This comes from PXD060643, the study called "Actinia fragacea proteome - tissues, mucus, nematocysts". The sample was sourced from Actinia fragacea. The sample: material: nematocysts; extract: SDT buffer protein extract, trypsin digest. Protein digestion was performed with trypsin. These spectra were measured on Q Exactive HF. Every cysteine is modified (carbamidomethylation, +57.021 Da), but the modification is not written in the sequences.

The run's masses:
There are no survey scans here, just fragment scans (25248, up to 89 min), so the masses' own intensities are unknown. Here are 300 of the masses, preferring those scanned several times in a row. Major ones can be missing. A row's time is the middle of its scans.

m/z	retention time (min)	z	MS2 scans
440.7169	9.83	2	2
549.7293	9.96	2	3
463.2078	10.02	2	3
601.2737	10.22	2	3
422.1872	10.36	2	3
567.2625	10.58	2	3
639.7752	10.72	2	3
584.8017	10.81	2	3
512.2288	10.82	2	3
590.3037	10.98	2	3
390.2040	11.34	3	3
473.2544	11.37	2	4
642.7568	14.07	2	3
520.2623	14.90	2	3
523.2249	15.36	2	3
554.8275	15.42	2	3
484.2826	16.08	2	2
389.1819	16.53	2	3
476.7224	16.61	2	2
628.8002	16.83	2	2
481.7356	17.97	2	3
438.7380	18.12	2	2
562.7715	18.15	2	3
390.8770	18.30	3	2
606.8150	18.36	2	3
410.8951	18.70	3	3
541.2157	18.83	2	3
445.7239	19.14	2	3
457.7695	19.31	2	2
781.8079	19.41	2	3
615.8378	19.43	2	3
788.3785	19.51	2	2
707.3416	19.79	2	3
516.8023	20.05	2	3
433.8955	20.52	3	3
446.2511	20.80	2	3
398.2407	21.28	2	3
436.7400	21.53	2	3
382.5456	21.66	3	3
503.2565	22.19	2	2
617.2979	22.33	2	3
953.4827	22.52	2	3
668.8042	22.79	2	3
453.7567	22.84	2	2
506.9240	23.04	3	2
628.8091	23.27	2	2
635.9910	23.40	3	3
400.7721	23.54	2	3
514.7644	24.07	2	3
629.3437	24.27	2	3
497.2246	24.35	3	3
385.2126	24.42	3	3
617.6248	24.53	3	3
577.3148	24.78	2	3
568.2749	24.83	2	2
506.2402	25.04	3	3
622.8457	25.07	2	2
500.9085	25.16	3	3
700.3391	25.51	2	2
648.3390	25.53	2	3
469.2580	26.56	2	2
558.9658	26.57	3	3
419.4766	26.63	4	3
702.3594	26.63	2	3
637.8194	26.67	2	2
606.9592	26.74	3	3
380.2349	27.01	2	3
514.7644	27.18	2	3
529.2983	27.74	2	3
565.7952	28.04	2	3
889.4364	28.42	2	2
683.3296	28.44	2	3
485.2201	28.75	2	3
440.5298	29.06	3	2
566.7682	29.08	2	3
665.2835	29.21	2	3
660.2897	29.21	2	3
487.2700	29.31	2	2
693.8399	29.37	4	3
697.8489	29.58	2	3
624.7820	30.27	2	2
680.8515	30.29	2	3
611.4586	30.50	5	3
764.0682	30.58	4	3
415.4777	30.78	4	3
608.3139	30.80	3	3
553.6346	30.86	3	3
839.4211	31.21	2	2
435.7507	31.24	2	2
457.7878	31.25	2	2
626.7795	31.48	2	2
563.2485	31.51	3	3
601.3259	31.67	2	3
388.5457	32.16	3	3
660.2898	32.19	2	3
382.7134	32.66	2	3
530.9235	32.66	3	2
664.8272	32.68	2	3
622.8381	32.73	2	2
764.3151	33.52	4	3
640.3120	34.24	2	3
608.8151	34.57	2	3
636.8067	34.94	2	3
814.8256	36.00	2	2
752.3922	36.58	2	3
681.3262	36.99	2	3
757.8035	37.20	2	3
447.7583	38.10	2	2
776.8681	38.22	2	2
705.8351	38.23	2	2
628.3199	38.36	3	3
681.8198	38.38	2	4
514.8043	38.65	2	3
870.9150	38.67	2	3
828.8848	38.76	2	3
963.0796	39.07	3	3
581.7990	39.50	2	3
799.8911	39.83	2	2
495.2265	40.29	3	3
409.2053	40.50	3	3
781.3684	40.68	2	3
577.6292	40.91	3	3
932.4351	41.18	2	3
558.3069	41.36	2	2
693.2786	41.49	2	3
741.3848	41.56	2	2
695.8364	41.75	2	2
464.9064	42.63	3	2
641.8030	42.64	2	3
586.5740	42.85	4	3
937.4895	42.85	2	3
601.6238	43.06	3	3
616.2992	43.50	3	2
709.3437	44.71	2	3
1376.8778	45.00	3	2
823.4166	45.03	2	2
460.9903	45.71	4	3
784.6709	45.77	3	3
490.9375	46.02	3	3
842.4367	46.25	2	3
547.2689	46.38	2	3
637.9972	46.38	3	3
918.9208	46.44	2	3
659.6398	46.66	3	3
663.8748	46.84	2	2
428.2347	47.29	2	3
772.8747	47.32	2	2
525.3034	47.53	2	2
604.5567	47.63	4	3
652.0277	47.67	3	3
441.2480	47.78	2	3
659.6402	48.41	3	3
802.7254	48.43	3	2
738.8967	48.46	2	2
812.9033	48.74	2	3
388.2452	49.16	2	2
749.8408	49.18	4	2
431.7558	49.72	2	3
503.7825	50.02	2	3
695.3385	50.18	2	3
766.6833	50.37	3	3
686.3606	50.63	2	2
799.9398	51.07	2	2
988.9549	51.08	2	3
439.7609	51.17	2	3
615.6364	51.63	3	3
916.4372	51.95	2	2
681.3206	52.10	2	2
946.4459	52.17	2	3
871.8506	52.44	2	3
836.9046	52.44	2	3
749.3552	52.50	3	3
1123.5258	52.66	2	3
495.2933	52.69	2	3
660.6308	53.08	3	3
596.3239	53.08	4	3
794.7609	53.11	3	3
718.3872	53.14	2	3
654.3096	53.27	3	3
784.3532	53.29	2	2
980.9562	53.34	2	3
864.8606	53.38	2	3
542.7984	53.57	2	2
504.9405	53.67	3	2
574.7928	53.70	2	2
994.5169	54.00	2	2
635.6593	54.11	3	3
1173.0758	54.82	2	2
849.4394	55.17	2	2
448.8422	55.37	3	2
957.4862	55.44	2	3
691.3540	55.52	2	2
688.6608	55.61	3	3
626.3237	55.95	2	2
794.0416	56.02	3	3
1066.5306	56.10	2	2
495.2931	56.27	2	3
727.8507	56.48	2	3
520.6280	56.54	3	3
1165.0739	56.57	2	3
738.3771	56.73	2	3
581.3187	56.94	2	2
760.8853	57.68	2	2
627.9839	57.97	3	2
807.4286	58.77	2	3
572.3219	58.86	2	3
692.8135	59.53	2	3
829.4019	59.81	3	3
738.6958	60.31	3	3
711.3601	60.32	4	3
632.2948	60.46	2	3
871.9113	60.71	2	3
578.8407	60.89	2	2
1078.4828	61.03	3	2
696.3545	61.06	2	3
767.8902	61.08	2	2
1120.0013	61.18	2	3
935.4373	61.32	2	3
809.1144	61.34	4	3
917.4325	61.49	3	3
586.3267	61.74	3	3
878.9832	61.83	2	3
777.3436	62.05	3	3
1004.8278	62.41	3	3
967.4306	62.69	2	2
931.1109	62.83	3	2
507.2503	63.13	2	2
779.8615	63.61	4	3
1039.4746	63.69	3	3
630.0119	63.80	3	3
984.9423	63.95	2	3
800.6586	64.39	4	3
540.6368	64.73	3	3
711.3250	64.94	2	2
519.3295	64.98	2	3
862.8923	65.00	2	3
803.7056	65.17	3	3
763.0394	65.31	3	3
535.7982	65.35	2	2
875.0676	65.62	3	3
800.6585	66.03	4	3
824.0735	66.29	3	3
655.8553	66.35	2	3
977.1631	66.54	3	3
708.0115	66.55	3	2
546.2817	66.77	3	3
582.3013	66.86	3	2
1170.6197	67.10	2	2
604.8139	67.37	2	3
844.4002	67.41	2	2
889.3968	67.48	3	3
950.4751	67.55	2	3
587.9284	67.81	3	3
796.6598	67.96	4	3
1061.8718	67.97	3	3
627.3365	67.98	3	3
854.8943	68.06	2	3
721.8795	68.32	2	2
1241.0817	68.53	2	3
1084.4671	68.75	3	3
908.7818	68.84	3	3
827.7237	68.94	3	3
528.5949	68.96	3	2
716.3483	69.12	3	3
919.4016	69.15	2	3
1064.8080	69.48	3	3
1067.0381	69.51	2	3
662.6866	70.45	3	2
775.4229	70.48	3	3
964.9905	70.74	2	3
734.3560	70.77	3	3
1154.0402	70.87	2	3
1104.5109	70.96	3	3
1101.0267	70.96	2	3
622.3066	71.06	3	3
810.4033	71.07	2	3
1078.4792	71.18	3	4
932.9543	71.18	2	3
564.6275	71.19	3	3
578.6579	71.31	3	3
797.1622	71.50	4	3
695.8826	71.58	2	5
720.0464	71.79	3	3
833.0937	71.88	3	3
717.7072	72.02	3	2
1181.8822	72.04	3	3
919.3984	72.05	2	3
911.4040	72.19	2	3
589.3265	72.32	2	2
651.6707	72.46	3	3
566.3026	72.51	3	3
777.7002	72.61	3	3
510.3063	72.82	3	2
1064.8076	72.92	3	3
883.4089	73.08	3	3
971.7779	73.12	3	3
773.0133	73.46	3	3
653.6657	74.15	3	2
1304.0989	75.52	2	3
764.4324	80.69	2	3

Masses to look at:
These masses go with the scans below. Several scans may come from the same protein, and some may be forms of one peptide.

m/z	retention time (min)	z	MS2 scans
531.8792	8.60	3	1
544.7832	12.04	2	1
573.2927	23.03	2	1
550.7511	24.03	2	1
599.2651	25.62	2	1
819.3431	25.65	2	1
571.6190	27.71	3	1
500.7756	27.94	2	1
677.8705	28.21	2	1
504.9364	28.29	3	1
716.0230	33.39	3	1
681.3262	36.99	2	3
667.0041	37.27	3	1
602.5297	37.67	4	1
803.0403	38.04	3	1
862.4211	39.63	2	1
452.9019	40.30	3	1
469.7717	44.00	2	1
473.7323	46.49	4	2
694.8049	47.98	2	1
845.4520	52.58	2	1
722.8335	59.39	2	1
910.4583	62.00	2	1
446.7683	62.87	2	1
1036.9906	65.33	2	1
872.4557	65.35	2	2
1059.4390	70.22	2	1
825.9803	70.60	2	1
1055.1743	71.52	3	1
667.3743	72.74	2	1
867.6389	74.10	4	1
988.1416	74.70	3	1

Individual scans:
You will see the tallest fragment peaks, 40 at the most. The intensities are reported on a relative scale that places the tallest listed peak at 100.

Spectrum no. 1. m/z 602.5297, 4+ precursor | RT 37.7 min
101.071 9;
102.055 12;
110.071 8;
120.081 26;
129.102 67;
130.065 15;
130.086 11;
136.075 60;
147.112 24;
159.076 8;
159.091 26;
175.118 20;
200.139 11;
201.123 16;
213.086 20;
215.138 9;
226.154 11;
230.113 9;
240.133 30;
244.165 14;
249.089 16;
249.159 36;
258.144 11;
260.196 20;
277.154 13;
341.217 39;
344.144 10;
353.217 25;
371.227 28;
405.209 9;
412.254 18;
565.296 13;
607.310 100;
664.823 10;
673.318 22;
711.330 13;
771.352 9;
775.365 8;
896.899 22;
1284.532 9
First choice: EKIPDPDAEKPDDWDEDAPPK (90%)
Source protein: Calnexin-like (LOC116292589, A0A6P8HHA9, Actinia tenebrosa)
Fragment annotation:
ion	m/z
a1	102.055
y1-18	129.102
y1-17	130.086
y1	147.112
immonium W	159.091
y2-18	226.154
b2-18	240.133
y2	244.165
b2	258.144
y3	341.217
b3-18	353.217
b3	371.227
y4	412.254
b5-18	565.296
y7	771.352
y11	1284.532

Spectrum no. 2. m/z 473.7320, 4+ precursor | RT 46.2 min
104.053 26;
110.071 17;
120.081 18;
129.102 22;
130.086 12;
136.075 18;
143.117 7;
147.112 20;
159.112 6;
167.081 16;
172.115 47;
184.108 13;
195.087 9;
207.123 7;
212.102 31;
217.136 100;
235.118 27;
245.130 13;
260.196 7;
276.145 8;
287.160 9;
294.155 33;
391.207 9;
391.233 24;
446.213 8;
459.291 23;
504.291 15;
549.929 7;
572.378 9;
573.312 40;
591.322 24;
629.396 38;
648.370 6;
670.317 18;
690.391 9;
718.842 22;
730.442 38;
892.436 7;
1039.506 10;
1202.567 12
First choice: MIPNPHYFEDKEPFK (99%)
Source protein: Calnexin-like (LOC116292589, A0A6P8HHA9, Actinia tenebrosa)
Fragment annotation:
ion	m/z
immonium M	104.053
immonium H	110.071
immonium F	120.081
y1-18	129.102
y1-17	130.086
immonium Y	136.075
y1	147.112
internal PN-28	184.108
internal PH-28	207.123
internal PN	212.102
a2	217.136
internal PH	235.118
b2	245.130
y3	391.233
internal PNPH	446.213
y13^3	549.929
y5	648.370
y10^2	670.317
y11^2	718.842
y7	892.436
y8	1039.506
y9	1202.567

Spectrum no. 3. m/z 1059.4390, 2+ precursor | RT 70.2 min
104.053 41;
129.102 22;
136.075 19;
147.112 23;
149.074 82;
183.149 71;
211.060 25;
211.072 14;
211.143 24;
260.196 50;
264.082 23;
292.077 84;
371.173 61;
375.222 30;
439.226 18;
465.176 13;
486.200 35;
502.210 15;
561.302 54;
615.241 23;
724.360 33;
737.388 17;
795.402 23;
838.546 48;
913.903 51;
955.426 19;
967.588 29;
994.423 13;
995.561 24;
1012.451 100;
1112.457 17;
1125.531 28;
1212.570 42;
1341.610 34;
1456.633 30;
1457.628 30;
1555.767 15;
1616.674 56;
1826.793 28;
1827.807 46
First choice: MCPLCDESLGCAYWDLK (99%)
Source protein: Anoctamin (LOC116303025, A0A6P8IN95, Actinia tenebrosa)
Fragment annotation:
ion	m/z
immonium M	104.053
y1-18	129.102
immonium Y	136.075
y1	147.112
internal PL-28	183.149
internal PL	211.143
y2	260.196
a2	264.082
b2	292.077
internal CPL	371.173
y3	375.222
internal YWD	465.176
internal PLCD	486.200
b4	502.210
y4	561.302
internal PLCDE	615.241
y5	724.360
y6	795.402
y15^2	913.903
y7	955.426
y8	1012.451
y9	1125.531
y10	1212.570
y11	1341.610
y12	1456.633
y12+i	1457.628
y13	1616.674
y15	1826.793
y15+i	1827.807

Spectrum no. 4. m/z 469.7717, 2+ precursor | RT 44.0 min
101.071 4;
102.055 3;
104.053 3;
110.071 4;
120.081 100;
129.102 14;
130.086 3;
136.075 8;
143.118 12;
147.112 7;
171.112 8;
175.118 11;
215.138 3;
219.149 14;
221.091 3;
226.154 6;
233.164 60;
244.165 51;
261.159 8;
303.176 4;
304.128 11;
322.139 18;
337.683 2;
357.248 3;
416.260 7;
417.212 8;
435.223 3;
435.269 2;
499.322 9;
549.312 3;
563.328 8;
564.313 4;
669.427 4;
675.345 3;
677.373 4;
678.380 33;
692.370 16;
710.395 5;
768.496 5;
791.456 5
First choice: FIGYTIPK (99%)
Source protein: Deoxynucleoside triphosphate triphosphohydrolase SAMHD1-like (LOC116299487, A0A6P8I7M4, Actinia tenebrosa)
Fragment annotation:
ion	m/z
immonium F	120.081
y1-18	129.102
y1-17	130.086
immonium Y	136.075
internal IG-28	143.118
y1	147.112
internal IG	171.112
internal TI	215.138
internal GY	221.091
y2-18	226.154
a2	233.164
y2	244.165
b2	261.159
internal GYT-18	304.128
internal GYT	322.139
y3	357.248
internal IGYT	435.223
y6	678.380
y7	791.456

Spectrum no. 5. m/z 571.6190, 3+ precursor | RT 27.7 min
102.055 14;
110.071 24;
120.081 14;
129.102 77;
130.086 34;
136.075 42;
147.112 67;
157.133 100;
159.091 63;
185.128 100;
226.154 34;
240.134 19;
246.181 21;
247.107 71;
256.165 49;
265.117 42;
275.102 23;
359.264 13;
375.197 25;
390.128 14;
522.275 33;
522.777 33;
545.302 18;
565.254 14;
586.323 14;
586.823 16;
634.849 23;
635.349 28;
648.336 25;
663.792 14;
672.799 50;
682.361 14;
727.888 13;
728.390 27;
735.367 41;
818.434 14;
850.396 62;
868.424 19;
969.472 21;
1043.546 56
First choice: ALALGGTCTGEHGIGNGK (99%)
Source protein: D-lactate dehydrogenase (cytochrome) (LOC116286728, A0A6P8GY31, Actinia tenebrosa)
Fragment annotation:
ion	m/z
immonium E	102.055
immonium H	110.071
y1-18	129.102
y1-17	130.086
y1	147.112
a2	157.133
b2	185.128
b3	256.165
y4	375.197
y6	545.302
y11^2	565.254
y14-18^2	663.792
y14^2	672.799
y7	682.361
y9	868.424
y10	969.472
Likely co-fragmented peptide: EYDSCELVK/2 at m/z 571.76, with y2 246.181, y3 359.264, y5 648.336, y6 735.367, y7 850.396

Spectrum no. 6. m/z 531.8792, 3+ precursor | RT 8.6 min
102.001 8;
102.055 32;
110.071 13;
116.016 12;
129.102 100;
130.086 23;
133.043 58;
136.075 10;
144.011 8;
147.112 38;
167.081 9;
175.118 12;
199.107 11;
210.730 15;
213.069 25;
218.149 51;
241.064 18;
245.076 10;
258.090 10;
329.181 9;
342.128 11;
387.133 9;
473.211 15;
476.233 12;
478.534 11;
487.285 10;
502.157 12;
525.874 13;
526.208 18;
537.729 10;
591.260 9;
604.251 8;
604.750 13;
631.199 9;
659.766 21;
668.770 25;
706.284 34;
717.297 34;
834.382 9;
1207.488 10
First choice: CPEDEEKDDEEAK (99%)
Source protein: Anoctamin (LOC116301915, A0A6P8IJN5, Actinia tenebrosa)
Fragment annotation:
ion	m/z
immonium E	102.055
y1-18	129.102
y1-17	130.086
a1	133.043
y1	147.112
y2	218.149
internal ED	245.076
b2	258.090
y3-18	329.181
internal PED	342.128
b3	387.133
y8-18^2	473.211
y4	476.233
y12^3	478.534
b4	502.157
precursor-18^3	525.874
precursor-18^3+i	526.208
y9-18^2	537.729
y5	591.260
y10^2	604.251
b5	631.199
y11-18^2	659.766
y11^2	668.770
y6	706.284
y12^2	717.297
y7	834.382
y10	1207.488

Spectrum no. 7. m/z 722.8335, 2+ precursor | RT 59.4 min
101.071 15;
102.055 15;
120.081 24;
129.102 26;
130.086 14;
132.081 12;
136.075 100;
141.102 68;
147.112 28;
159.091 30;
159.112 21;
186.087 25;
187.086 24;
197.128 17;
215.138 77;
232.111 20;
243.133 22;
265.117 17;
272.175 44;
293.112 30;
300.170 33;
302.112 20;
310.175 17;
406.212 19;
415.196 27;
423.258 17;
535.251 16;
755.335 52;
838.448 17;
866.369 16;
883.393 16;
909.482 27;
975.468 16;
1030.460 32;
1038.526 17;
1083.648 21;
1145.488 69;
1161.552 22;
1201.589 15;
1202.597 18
First choice: LWDFQGYECVK (99%)
Source protein: Lissencephaly-1 homolog (LOC116289357, A0A6P8HHR9, Actinia tenebrosa)
Fragment annotation:
ion	m/z
immonium Q	101.071
immonium E	102.055
immonium F	120.081
y1-18	129.102
y1-17	130.086
immonium Y	136.075
y1	147.112
immonium W	159.091
internal QG	186.087
internal YE-28	265.117
a2	272.175
internal YE	293.112
b2	300.170
internal WD	302.112
y3	406.212
b3	415.196
y4	535.251
y6	755.335
y7-17	866.369
y7	883.393
y8	1030.460
y9	1145.488

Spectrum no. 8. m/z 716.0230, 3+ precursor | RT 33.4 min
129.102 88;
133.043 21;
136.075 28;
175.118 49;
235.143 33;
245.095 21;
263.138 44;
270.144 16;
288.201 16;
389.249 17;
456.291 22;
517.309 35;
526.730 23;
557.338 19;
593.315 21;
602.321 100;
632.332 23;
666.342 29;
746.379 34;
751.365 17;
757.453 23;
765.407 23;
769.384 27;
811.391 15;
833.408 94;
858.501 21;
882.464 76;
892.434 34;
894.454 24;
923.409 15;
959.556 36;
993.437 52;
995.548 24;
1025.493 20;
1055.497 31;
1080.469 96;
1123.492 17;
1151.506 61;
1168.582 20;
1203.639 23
First choice: VKPNADGSLLASCSNDQTIR (98%)
Source protein: Lissencephaly-1 homolog (LOC116289357, A0A6P8HHR9, Actinia tenebrosa)
Fragment annotation:
ion	m/z
immonium C(cam)	133.043
y1	175.118
y2	288.201
y3	389.249
y4	517.309
y5	632.332
y6	746.379
b8-18	751.365
b8	769.384
y7	833.408
b9	882.464
y8	993.437
b10	995.548
y9	1080.469
y10	1151.506
Likely co-fragmented peptide: NHVCIGGGQEAMEVTTTSTR/3 at m/z 716.66, with y6 666.342, y7 765.407, y8 894.454, b9 923.409, y9 1025.493, b11 1123.492

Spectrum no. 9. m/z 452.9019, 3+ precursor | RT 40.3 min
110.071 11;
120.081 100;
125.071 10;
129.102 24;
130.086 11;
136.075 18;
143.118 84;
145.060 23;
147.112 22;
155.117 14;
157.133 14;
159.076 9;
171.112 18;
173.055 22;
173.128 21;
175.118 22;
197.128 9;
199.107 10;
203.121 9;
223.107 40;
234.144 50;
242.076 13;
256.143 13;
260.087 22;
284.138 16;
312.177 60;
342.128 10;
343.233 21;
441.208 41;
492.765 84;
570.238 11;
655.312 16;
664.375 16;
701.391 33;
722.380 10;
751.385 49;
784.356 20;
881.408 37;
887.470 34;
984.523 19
First choice: DGSLPWVRPDSK (99%)
Source protein: S-adenosylmethionine synthase (LOC116303935, A0A6P8IT12, Actinia tenebrosa)
Fragment annotation:
ion	m/z
y1-18	129.102
y1-17	130.086
a2	145.060
y1	147.112
b2	173.055
y2	234.144
b3-18	242.076
b3	260.087
y8^2	492.765
y6	701.391
internal PWVRPD	751.385
y7	887.470
y8	984.523

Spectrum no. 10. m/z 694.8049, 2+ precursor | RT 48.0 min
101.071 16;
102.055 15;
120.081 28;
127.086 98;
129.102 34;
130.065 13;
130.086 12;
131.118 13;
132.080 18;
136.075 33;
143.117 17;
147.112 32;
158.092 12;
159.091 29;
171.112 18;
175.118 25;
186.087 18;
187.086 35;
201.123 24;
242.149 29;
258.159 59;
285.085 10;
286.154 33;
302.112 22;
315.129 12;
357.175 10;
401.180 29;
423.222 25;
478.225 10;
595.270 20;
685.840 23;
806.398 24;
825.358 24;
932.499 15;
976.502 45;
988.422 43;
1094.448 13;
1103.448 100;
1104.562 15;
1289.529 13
First choice: VWDYETGDFEK (99%)
Source protein: Lissencephaly-1 homolog (LOC116289357, A0A6P8HHR9, Actinia tenebrosa)
Fragment annotation:
ion	m/z
immonium E	102.055
immonium F	120.081
y1-18	129.102
y1-17	130.086
immonium Y	136.075
y1	147.112
immonium W	159.091
a2	258.159
b2	286.154
internal WD	302.112
b3	401.180
y3	423.222
y5	595.270
y7	825.358
y8	988.422
y9	1103.448
y10	1289.529

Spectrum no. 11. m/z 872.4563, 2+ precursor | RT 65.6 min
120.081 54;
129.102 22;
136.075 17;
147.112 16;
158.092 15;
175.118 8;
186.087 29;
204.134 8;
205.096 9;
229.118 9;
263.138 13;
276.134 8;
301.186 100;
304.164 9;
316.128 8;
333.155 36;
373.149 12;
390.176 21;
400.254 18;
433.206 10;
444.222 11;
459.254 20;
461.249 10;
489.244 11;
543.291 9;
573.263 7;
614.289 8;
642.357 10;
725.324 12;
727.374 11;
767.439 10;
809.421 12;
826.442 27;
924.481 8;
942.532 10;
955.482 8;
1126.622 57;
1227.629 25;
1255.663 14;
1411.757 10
First choice: NAFGVEPSPANFIVPGK (99%)
Source protein: Glutathione hydrolase 1 proenzyme-like (LOC116287880, A0A6P8H4U7, Actinia tenebrosa)
Fragment annotation:
ion	m/z
immonium F	120.081
y1-18	129.102
y1	147.112
a2	158.092
b2	186.087
y2	204.134
internal FG	205.096
internal VE	229.118
internal AFG	276.134
y3	301.186
internal FGV	304.164
b3-17	316.128
b3	333.155
b4-17	373.149
b4	390.176
y4	400.254
internal FGVE	433.206
a5	461.249
b5	489.244
internal PANFI	543.291
internal PSPANF	614.289
internal PANFIV	642.357
y9	942.532
y11	1126.622
y12	1255.663
y14	1411.757

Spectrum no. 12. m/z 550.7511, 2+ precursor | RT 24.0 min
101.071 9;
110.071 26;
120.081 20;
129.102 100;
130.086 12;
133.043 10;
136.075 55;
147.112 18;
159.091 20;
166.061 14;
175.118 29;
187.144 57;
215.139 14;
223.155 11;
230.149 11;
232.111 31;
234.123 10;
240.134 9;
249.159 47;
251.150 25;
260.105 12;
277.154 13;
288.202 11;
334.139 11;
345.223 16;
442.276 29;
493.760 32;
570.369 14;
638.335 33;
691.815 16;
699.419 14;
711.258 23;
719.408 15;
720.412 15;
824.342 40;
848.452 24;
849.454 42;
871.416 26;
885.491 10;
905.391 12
First choice: YIISCSDDK (90%)
Source protein: Lissencephaly-1 homolog (LOC116289357, A0A6P8HHR9, Actinia tenebrosa)
Fragment annotation:
ion	m/z
y1-18	129.102
y1-17	130.086
immonium C(cam)	133.043
immonium Y	136.075
y1	147.112
a2	249.159
b2	277.154
y6	711.258
y7	824.342

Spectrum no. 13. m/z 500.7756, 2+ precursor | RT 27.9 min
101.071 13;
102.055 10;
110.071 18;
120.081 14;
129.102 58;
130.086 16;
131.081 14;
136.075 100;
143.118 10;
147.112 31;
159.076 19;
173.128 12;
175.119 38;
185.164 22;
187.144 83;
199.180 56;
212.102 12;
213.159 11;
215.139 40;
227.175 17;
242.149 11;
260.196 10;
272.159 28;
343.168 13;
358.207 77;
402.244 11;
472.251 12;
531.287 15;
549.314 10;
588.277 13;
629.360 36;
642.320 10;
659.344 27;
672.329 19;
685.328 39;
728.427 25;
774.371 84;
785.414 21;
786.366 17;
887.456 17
First choice: LIDQEINR (90%); else LLDQEINR (10%)
I/L variants: identical fragment masses.
Source protein: Uncharacterized protein LOC116308063 (LOC116308063, A0A6P8J921, Actinia tenebrosa)
Fragment annotation (first sequence):
ion	m/z
immonium Q	101.071
immonium E	102.055
y1	175.119
a2	199.180
b2	227.175
y3	402.244
y4	531.287
y5-17	642.320
y5	659.344
y6	774.371
y7	887.456

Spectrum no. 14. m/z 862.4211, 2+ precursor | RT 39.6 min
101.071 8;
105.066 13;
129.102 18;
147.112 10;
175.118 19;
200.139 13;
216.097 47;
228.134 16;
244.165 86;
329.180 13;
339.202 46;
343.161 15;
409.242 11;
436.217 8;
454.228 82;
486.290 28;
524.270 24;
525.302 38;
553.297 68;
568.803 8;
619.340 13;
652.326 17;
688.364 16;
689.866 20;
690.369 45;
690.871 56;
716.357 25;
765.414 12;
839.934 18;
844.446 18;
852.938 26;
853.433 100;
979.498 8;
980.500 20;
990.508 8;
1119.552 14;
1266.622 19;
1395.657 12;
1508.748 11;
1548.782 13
First choice: SQLEFEEEITQDKK (98%)
Source protein: Anoctamin (LOC116303025, A0A6P8IN95, Actinia tenebrosa)
Fragment annotation:
ion	m/z
immonium Q	101.071
y1-18	129.102
y1	147.112
b2	216.097
b3	329.180
y5	619.340
y7-17	844.446
y8	990.508
y9	1119.552
y10	1266.622
y11	1395.657
y12	1508.748

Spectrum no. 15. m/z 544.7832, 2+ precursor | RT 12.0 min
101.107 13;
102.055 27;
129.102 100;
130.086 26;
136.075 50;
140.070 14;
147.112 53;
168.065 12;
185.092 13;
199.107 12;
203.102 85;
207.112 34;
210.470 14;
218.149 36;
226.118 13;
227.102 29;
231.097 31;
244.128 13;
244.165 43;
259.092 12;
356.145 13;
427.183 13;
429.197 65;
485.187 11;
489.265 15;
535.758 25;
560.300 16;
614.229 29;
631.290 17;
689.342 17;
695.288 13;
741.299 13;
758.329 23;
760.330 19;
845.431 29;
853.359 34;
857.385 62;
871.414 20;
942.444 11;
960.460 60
First choice: KDGVDENIAK (99%)
Source protein: Calnexin-like (LOC116292589, A0A6P8HHA9, Actinia tenebrosa)
Fragment annotation:
ion	m/z
a1	101.107
immonium E	102.055
y1-18	129.102
y1-17	130.086
y1	147.112
y2	218.149
b2-18	226.118
b2-17	227.102
b2	244.128
y6	689.342
b7-17	741.299
b7	758.329
y8	845.431
b8	871.414
b9	942.444
y9	960.460

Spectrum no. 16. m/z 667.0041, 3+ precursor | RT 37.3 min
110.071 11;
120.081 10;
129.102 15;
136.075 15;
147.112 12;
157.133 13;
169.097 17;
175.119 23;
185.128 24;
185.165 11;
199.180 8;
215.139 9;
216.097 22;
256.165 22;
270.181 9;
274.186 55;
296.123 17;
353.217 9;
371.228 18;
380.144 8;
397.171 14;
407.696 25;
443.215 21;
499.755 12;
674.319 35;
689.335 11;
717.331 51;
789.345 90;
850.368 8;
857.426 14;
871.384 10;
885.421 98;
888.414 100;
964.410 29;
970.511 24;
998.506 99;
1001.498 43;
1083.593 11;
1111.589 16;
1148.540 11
First choice: RPMSSSAPAIIVDNNGDVR (99%)
Source protein: Glutathione hydrolase 1 proenzyme-like (LOC116287880, A0A6P8H4U7, Actinia tenebrosa)
Fragment annotation:
ion	m/z
internal AI-28	157.133
internal AP	169.097
y1	175.119
internal AI	185.128
y2	274.186
internal APAI	353.217
b8^2	407.696
b9^2	443.215
b10^2	499.755
y6	674.319
a7	689.335
b7	717.331
y7	789.345
a9	857.426
y8-17	871.384
b9	885.421
y8	888.414
a10	970.511
b10	998.506
y9	1001.498
a11	1083.593
b11	1111.589

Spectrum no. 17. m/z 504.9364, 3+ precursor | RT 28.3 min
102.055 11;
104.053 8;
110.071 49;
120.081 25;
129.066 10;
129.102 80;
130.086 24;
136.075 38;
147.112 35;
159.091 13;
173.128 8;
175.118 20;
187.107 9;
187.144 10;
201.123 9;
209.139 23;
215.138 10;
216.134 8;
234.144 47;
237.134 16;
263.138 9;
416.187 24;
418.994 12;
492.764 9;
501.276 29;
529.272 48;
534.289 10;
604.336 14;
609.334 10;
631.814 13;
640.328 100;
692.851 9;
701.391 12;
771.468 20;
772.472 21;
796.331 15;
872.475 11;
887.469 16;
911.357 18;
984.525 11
Against scan 9, the neutral mass is about 156.10 Da heavier. The peaks in common include scan 9's y1, y2, y6, y7, y8 and y8^2. Shifted by that mass: scan 9's b3 to 416.187 (b4 here).
First choice: RDGSLPWVRPDSK (99%)
Source protein: S-adenosylmethionine synthase (LOC116303935, A0A6P8IT12, Actinia tenebrosa)
Fragment annotation:
ion	m/z
y1-18	129.102
y1-17	130.086
y1	147.112
immonium W	159.091
internal SL-28	173.128
internal SL	201.123
y2-18	216.134
y2	234.144
b4	416.187
y8^2	492.764
a5	501.276
b5	529.272
b9^2	534.289
b11-17^2	631.814
b11^2	640.328
y6	701.391
y7	887.469
y8	984.525

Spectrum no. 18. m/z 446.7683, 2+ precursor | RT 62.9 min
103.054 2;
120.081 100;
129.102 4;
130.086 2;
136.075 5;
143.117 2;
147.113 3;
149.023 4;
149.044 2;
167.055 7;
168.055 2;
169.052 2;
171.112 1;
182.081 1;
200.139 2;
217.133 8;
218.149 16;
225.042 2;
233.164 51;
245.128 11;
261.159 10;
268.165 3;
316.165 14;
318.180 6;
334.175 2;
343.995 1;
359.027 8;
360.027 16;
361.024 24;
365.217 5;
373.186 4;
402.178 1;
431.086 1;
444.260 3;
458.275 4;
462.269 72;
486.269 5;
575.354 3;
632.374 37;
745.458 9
First choice: FLGIPFAK (99%)
Source protein: Uncharacterized protein LOC116305862 (LOC116305862, A0A6P8IX77, Actinia tenebrosa)
Fragment annotation:
ion	m/z
immonium F	120.081
y1-18	129.102
y1-17	130.086
internal LG-28	143.117
y1	147.113
internal LG	171.112
y2-18	200.139
internal PF-28	217.133
y2	218.149
a2	233.164
internal PF	245.128
b2	261.159
internal GIP	268.165
internal PFA	316.165
b3	318.180
y3	365.217
y4-18	444.260
y4	462.269
y5	575.354
y6	632.374
y7	745.458

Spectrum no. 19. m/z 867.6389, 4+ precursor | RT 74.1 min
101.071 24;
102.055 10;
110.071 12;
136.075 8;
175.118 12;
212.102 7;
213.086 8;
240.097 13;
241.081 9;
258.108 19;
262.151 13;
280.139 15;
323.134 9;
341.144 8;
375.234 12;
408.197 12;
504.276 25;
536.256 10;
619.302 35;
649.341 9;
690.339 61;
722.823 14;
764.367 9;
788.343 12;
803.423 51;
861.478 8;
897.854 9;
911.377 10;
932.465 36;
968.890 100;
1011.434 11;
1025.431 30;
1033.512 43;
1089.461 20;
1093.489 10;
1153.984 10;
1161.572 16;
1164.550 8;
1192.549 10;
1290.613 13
First choice: AAHQQLDVDDVHDMMDDIQEQTELADEISR (99%)
Source protein: Charged multivesicular body protein 4b-like (LOC116300389, A0A6P8IEC3, Actinia tenebrosa)
Fragment annotation:
ion	m/z
immonium Q	101.071
immonium E	102.055
immonium H	110.071
y1	175.118
internal QE-18	240.097
internal QE	258.108
y2	262.151
b3	280.139
y3	375.234
b4	408.197
y4	504.276
b5	536.256
y5	619.302
b6	649.341
y6	690.339
b13^2	722.823
b7	764.367
b14^2	788.343
y7	803.423
b16^2	911.377
y8	932.465
b17^2	968.890
b18^2	1025.431
y9	1033.512
b19^2	1089.461
b10	1093.489
b20^2	1153.984
y10	1161.572
b11	1192.549
y11	1290.613

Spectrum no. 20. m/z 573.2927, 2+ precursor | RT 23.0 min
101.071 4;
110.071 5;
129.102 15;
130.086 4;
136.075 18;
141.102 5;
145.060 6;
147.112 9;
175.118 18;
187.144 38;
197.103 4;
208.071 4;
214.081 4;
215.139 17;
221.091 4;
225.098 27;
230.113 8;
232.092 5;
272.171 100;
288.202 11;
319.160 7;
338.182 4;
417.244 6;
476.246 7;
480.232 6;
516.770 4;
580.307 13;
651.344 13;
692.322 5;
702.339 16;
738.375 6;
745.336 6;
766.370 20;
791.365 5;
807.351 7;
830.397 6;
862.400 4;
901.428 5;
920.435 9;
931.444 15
First choice: TLTQSVEDPR (99%)
Source protein: Glutathione hydrolase 1 proenzyme-like (LOC116287880, A0A6P8H4U7, Actinia tenebrosa)
Fragment annotation:
ion	m/z
immonium Q	101.071
y1	175.118
a2	187.144
b2	215.139
internal TQ	230.113
y2	272.171
y6	702.339
y7	830.397
y8	931.444
Likely co-fragmented peptide: SHIDEMIGDK/2 at m/z 572.77, with y1 147.112, b2 225.098, y3 319.160, b3 338.182, y6 692.322, y7 807.351, y8 920.435

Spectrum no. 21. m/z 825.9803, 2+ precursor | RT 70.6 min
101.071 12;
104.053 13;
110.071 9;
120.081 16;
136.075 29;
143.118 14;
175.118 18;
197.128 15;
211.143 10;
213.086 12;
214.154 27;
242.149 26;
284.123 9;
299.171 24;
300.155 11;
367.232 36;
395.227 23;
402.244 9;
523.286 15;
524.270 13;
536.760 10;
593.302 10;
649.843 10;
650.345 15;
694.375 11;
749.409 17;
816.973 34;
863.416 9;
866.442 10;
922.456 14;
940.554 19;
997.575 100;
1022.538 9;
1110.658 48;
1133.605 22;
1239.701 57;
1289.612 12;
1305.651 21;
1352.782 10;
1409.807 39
First choice: QLGIELGLPQSIVQR (99%)
Source protein: GMP synthase (glutamine-hydrolyzing) (LOC116289257, A0A6P8HHD2, Actinia tenebrosa)
Fragment annotation:
ion	m/z
a1	101.071
y1	175.118
internal LP	211.143
a2	214.154
b2	242.149
b3	299.171
internal GIE	300.155
b4-17	395.227
y3	402.244
b5-18	523.286
b5-17	524.270
b7-17	694.375
precursor-18^2	816.973
y8	940.554
y9	997.575
y10	1110.658
y11	1239.701
y12	1352.782
y13	1409.807

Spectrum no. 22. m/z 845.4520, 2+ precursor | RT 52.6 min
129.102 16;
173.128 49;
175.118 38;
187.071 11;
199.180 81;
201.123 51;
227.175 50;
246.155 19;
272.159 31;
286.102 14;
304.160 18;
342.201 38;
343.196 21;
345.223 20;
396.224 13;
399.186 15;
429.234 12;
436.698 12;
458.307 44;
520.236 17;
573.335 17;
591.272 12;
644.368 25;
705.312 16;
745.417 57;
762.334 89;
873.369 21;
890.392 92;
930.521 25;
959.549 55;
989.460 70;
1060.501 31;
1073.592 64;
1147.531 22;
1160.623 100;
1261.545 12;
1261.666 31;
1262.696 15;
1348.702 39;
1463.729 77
First choice: DLIGMVISMGADINIK (30%)
Source protein: B-cell lymphoma 3 protein-like (LOC116301591, A0A6P8IIH7, Actinia tenebrosa), if the peptide is right
Fragment annotation:
ion	m/z
y1-18	129.102
a2	201.123
b3	342.201
y11	1160.623
y13	1348.702

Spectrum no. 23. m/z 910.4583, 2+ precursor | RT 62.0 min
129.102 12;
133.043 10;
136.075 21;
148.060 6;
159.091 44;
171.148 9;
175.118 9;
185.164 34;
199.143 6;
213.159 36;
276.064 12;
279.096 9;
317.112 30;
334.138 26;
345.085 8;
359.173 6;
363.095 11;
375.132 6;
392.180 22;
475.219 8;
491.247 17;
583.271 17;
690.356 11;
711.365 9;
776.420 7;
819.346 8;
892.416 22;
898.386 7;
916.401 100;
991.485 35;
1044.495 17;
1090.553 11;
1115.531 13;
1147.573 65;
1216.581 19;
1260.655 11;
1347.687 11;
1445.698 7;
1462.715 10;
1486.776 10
First choice: VLYDLTAKPPGTTEWE (99%)
Source protein: GMP synthase (glutamine-hydrolyzing) (LOC116289257, A0A6P8HHD2, Actinia tenebrosa)
Fragment annotation:
ion	m/z
immonium Y	136.075
y1	148.060
immonium W	159.091
a2	185.164
b2	213.159
internal YD	279.096
y2	334.138
internal LYD	392.180
b4	491.247
internal PPGTTE	583.271
b7	776.420
y7	819.346
y8-18	898.386
y8	916.401
y9	1044.495
y10	1115.531
y11	1216.581
b14	1486.776

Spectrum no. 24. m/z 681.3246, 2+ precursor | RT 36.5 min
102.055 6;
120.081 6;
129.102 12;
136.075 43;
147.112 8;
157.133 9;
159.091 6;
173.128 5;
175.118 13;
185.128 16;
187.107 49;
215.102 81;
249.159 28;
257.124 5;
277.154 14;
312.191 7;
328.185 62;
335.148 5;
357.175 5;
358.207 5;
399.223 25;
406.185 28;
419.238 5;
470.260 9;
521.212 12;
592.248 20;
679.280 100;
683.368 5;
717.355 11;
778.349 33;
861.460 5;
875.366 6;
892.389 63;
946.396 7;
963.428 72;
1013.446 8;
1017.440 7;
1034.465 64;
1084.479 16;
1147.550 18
First choice: YLASCSADMTIK picked at isotope +2 (25%); else LVQENEGAQAM[+15.9949]R (15%)
Another sequence also explains some of the peaks.
Source protein: Lissencephaly-1 homolog (LOC116289357, A0A6P8HHR9, Actinia tenebrosa), if the peptide is right
Fragment annotation (first sequence):
ion	m/z
y1-18	129.102
immonium Y	136.075
y1	147.112
a2	249.159
b2	277.154

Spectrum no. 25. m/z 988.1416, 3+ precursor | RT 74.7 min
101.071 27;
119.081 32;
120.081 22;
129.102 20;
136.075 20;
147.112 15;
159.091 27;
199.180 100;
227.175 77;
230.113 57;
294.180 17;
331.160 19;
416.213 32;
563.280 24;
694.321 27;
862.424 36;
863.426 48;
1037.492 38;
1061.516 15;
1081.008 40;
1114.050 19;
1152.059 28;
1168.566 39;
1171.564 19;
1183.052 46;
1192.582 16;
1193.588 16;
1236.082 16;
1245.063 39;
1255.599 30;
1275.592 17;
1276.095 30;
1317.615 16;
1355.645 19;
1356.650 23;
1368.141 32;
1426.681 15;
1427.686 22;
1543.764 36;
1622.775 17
First choice: LLADGQGFSPETFTDKSPYTIMFGPDK (90%)
Source protein: Calnexin-like (LOC116292589, A0A6P8HHA9, Actinia tenebrosa)
Fragment annotation:
ion	m/z
immonium Q	101.071
immonium F	120.081
y1-18	129.102
immonium Y	136.075
y1	147.112
a2	199.180
b2	227.175
internal DKS	331.160
y4	416.213
y5	563.280
y6	694.321
y18^2	1037.492
y19^2	1081.008
y10	1168.566
y21^2	1183.052
y11	1255.599
y23^2	1275.592
y23^2+i	1276.095

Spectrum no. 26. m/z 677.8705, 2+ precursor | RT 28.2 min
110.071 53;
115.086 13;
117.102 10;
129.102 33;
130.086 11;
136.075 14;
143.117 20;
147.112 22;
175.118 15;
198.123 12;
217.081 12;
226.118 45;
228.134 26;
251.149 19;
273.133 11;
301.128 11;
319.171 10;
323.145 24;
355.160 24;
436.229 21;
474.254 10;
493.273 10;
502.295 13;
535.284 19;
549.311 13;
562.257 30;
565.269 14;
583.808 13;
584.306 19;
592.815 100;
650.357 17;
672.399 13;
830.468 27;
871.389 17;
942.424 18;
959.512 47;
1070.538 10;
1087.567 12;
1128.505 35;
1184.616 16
First choice: AVPQEGTAVQNLK (99%)
Source protein: Uncharacterized protein LOC116308063 (LOC116308063, A0A6P8J921, Actinia tenebrosa)
Fragment annotation:
ion	m/z
y1-18	129.102
y1-17	130.086
a2	143.117
y1	147.112
internal PQ-28	198.123
internal PQ	226.118
internal VQ	228.134
internal PQE	355.160
y4	502.295
y10-18^2	535.284
y11-18^2	583.808
y11-17^2	584.306
y11^2	592.815
y6	672.399
y8	830.468
y9	959.512
y10-17	1070.538
y10	1087.567
y11	1184.616

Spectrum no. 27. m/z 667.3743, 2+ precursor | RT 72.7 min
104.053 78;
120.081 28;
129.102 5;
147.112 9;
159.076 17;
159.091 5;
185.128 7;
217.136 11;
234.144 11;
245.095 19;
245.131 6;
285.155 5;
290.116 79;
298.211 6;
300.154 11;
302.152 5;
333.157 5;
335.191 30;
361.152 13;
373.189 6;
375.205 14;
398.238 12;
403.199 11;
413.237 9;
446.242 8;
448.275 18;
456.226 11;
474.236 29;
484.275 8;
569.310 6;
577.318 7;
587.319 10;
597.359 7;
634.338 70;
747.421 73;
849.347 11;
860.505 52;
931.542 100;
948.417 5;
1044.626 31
First choice: TGMIAILGEITSK (99%)
Source protein: S-adenosylmethionine synthase (LOC116303935, A0A6P8IT12, Actinia tenebrosa)
Fragment annotation:
ion	m/z
immonium M	104.053
y1-18	129.102
y1	147.112
b2	159.076
internal IA	185.128
internal MI-28	217.136
y2	234.144
internal MI	245.131
b3	290.116
internal IAI	298.211
internal LGE	300.154
internal GMI	302.152
y3	335.191
internal GMIA	373.189
a4	375.205
b4	403.199
internal ILGE	413.237
a5	446.242
y4	448.275
b5-18	456.226
b5	474.236
b6-18	569.310
y5	577.318
b6	587.319
y6	634.338
y7	747.421
y8	860.505
y9	931.542
y10	1044.626

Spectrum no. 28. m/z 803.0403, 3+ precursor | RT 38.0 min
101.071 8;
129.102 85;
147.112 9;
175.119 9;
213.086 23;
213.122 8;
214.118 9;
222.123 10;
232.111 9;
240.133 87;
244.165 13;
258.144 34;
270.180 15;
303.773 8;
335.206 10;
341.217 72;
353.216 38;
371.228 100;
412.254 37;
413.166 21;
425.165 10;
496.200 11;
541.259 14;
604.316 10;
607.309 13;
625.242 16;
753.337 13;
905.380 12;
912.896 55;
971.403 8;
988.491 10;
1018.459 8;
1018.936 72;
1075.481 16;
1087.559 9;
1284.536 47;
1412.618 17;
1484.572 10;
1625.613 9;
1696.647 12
The same neutral mass as scan 1, at another charge and at about the same time. Recurring here: that scan's b2, b3, y1, y2, y3, y4 and y11.
First choice: EKIPDPDAEKPDDWDEDAPPK (90%)
Source protein: Calnexin-like (LOC116292589, A0A6P8HHA9, Actinia tenebrosa)
Fragment annotation:
ion	m/z
y1-18	129.102
y1	147.112
internal PD	213.086
b2-18	240.133
y2	244.165
b2	258.144
y3	341.217
b3-18	353.216
b3	371.228
y4	412.254
internal PDAE	413.166
internal PDPD	425.165
internal PDPDA	496.200
internal PDAEK	541.259
internal PDPDAE	625.242
y7-18	753.337
y16^2	912.896
y18^2	1018.936
y19^2	1075.481
y11	1284.536
y12	1412.618

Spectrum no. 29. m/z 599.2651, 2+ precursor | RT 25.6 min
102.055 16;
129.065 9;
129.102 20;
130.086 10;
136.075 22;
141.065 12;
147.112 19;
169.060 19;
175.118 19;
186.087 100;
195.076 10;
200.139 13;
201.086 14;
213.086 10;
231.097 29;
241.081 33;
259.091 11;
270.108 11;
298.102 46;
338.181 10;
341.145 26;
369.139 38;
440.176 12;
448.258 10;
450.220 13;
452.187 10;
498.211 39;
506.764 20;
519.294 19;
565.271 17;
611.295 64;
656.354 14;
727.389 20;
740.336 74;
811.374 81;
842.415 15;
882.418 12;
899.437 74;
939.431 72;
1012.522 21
First choice: EEGAAEICYR (99%)
Source protein: Deoxynucleoside triphosphate triphosphohydrolase SAMHD1-like (LOC116299487, A0A6P8I7M4, Actinia tenebrosa)
Fragment annotation:
ion	m/z
a1	102.055
internal GA	129.065
immonium Y	136.075
y1	175.118
internal AE	201.086
a2	231.097
b2-18	241.081
b2	259.091
b3-18	298.102
y2	338.181
b4-18	369.139
b5-18	440.176
y3	498.211
y4	611.295
y5	740.336
y6	811.374
y7	882.418
y8	939.431

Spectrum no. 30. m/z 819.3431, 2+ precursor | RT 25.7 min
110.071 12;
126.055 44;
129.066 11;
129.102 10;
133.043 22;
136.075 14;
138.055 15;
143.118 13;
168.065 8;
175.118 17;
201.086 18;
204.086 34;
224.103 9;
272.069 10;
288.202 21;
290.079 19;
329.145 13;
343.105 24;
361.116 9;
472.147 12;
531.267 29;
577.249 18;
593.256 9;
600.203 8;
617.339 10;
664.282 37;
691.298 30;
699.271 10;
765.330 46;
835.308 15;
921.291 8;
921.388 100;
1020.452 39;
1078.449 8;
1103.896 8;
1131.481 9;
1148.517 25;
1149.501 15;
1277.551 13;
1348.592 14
First choice: ECAEQVTECPVCR (99%)
Source protein: RING-type E3 ubiquitin transferase (LOC116307476, A0A6P8J6U5, Actinia tenebrosa)
Fragment annotation:
ion	m/z
immonium C(cam)	133.043
y1	175.118
internal AE	201.086
b2-18	272.069
b2	290.079
internal AEQ	329.145
b3-18	343.105
b3	361.116
b4-18	472.147
y4	531.267
b5-18	600.203
y5	691.298
b6-18	699.271
y7	921.388
y8	1020.452
y9-17	1131.481
y9	1148.517
y10	1277.551
y11	1348.592

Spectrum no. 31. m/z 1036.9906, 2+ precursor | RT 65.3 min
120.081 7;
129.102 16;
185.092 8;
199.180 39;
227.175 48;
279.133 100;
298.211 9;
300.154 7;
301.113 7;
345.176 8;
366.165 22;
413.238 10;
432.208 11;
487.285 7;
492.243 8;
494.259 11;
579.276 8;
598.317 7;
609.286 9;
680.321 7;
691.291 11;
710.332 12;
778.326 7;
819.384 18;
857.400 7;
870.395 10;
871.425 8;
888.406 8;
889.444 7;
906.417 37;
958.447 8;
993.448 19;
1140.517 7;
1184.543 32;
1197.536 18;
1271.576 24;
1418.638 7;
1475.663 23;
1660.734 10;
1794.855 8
Against scan 25, this peptide measures about 889.44 Da lighter. The peaks in common include scan 25's b2. Shifted by that mass: scan 25's y10 to 279.133 (y2 here), y11 to 366.165 (y3 here).
First choice: LLADGQGFSPETFTDKSPY (99%)
Source protein: Calnexin-like (LOC116292589, A0A6P8HHA9, Actinia tenebrosa)
Fragment annotation:
ion	m/z
immonium F	120.081
internal SP	185.092
a2	199.180
b2	227.175
y2	279.133
b3	298.211
internal LAD	300.154
internal DGQ	301.113
internal TDK	345.176
y3	366.165
b4	413.238
internal TDKS	432.208
internal FTDK	492.243
y4	494.259
b6	598.317
y5	609.286
internal PETFTD	691.291
y6	710.332
y7	857.400
b9-18	871.425
b9	889.444
y8	958.447
y10	1184.543
y11	1271.576
y12	1418.638
y13	1475.663
y15	1660.734
b17	1794.855

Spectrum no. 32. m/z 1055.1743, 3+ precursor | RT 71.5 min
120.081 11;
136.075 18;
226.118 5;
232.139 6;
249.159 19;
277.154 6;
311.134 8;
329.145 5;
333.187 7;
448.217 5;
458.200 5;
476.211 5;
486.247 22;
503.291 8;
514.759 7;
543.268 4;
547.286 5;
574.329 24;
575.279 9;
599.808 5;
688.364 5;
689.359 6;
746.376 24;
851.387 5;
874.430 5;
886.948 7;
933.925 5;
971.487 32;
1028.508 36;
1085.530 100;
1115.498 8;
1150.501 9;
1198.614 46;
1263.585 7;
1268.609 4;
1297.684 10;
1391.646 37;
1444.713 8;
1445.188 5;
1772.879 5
First choice: YLDEDTIYHLQPSGSFVIGGPQGDAGLTGR (90%)
Source protein: S-adenosylmethionine synthase (LOC116303935, A0A6P8IT12, Actinia tenebrosa)
Fragment annotation:
ion	m/z
immonium F	120.081
immonium Y	136.075
internal QP	226.118
y2	232.139
a2	249.159
b2	277.154
internal PSGS	329.145
y3	333.187
internal PSGSF	476.211
y10^2	486.247
y5	503.291
y11^2	514.759
y12^2	543.268
y6	574.329
internal PSGSFV	575.279
y13^2	599.808
y7	689.359
y8	746.376
b15-18^2	851.387
y9	874.430
y19^2	886.948
b16^2	933.925
y10	971.487
y11	1028.508
y12	1085.530
b9	1150.501
y13	1198.614
b10	1263.585
y14	1297.684
b11	1391.646
y19	1772.879

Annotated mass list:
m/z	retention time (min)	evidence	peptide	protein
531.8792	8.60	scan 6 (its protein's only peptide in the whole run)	CPEDEEKDDEEAK	Anoctamin (A0A6P8IJN5) (rests on one peptide)
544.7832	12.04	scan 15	KDGVDENIAK	Calnexin-like (A0A6P8HHA9)
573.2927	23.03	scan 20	TLTQSVEDPR	Glutathione hydrolase 1 proenzyme-like (A0A6P8H4U7)
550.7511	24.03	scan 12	YIISCSDDK	Lissencephaly-1 homolog (A0A6P8HHR9)
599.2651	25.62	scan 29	EEGAAEICYR	Deoxynucleoside triphosphate triphosphohydrolase SAMHD1-like (A0A6P8I7M4)
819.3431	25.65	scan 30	ECAEQVTECPVCR	RING-type E3 ubiquitin transferase (A0A6P8J6U5)
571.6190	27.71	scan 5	ALALGGTCTGEHGIGNGK	D-lactate dehydrogenase (cytochrome) (A0A6P8GY31)
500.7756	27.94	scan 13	LIDQEINR	Uncharacterized protein LOC116308063 (A0A6P8J921)
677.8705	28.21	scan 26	AVPQEGTAVQNLK	Uncharacterized protein LOC116308063 (A0A6P8J921)
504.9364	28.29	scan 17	RDGSLPWVRPDSK	S-adenosylmethionine synthase (A0A6P8IT12)
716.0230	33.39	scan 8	VKPNADGSLLASCSNDQTIR	Lissencephaly-1 homolog (A0A6P8HHR9)
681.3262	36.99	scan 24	YLASCSADMTIK picked at isotope +2 (only a guess)	Lissencephaly-1 homolog (A0A6P8HHR9), if the peptide is right
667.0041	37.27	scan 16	RPMSSSAPAIIVDNNGDVR	Glutathione hydrolase 1 proenzyme-like (A0A6P8H4U7)
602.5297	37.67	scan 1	EKIPDPDAEKPDDWDEDAPPK	Calnexin-like (A0A6P8HHA9)
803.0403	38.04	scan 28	EKIPDPDAEKPDDWDEDAPPK	Calnexin-like (A0A6P8HHA9)
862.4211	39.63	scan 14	SQLEFEEEITQDKK	Anoctamin (A0A6P8IN95)
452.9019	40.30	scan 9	DGSLPWVRPDSK	S-adenosylmethionine synthase (A0A6P8IT12)
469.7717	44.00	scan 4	FIGYTIPK	Deoxynucleoside triphosphate triphosphohydrolase SAMHD1-like (A0A6P8I7M4)
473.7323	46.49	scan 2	MIPNPHYFEDKEPFK	Calnexin-like (A0A6P8HHA9)
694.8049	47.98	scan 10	VWDYETGDFEK	Lissencephaly-1 homolog (A0A6P8HHR9)
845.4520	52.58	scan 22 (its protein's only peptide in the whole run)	DLIGMVISMGADINIK (only a guess)	B-cell lymphoma 3 protein-like (A0A6P8IIH7), if the peptide is right (rests on one peptide)
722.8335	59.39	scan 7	LWDFQGYECVK	Lissencephaly-1 homolog (A0A6P8HHR9)
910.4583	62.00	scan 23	VLYDLTAKPPGTTEWE	GMP synthase (glutamine-hydrolyzing) (A0A6P8HHD2)
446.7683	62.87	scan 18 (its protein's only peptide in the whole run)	FLGIPFAK	Uncharacterized protein LOC116305862 (A0A6P8IX77) (rests on one peptide)
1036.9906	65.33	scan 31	LLADGQGFSPETFTDKSPY	Calnexin-like (A0A6P8HHA9)
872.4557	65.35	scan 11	NAFGVEPSPANFIVPGK	Glutathione hydrolase 1 proenzyme-like (A0A6P8H4U7)
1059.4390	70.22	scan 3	MCPLCDESLGCAYWDLK	Anoctamin (A0A6P8IN95)
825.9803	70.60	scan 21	QLGIELGLPQSIVQR	GMP synthase (glutamine-hydrolyzing) (A0A6P8HHD2)
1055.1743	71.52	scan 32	YLDEDTIYHLQPSGSFVIGGPQGDAGLTGR	S-adenosylmethionine synthase (A0A6P8IT12)
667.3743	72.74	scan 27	TGMIAILGEITSK	S-adenosylmethionine synthase (A0A6P8IT12)
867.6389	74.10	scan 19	AAHQQLDVDDVHDMMDDIQEQTELADEISR	Charged multivesicular body protein 4b-like (A0A6P8IEC3)
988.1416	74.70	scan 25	LLADGQGFSPETFTDKSPYTIMFGPDK	Calnexin-like (A0A6P8HHA9)

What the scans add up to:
- Scans 1, 2, 15, 25, 28 and 31: 5 peptides of Calnexin-like (LOC116292589, A0A6P8HHA9, Actinia tenebrosa). These scans cover residues 106-115, 183-209, 307-327 and 416-430 of its 595 residues.
- Scans 3 and 14: 2 peptides of Anoctamin (LOC116303025, A0A6P8IN95, Actinia tenebrosa). These scans cover residues 101-114 and 352-368 of its 870 residues.
- Scans 4 and 29: 2 peptides of Deoxynucleoside triphosphate triphosphohydrolase SAMHD1-like (LOC116299487, A0A6P8I7M4, Actinia tenebrosa). These scans cover residues 14-23 and 129-136 of its 260 residues.
- Scans 7, 8, 10 and 12: 4 peptides of Lissencephaly-1 homolog (LOC116289357, A0A6P8HHR9, Actinia tenebrosa). These scans cover residues 132-142, 174-184, 238-257 and 351-359 of its 409 residues. Scan 24 may belong here too.
- Scans 9, 17, 27 and 32: 4 peptides of S-adenosylmethionine synthase (LOC116303935, A0A6P8IT12, Actinia tenebrosa). These scans cover residues 75-87, 182-194 and 248-277 of its 426 residues.
- Scans 11, 16 and 20: 3 peptides of Glutathione hydrolase 1 proenzyme-like (LOC116287880, A0A6P8H4U7, Actinia tenebrosa). These scans cover residues 474-509 and 537-546 of its 613 residues.
- Scans 13 and 26: 2 peptides of Uncharacterized protein LOC116308063 (LOC116308063, A0A6P8J921, Actinia tenebrosa). These scans cover residues 150-162 and 2115-2122 of its 2440 residues.
- Scans 21 and 23: 2 peptides of GMP synthase (glutamine-hydrolyzing) (LOC116289257, A0A6P8HHD2, Actinia tenebrosa). These scans cover residues 429-443 and 686-701 of its 701 residues.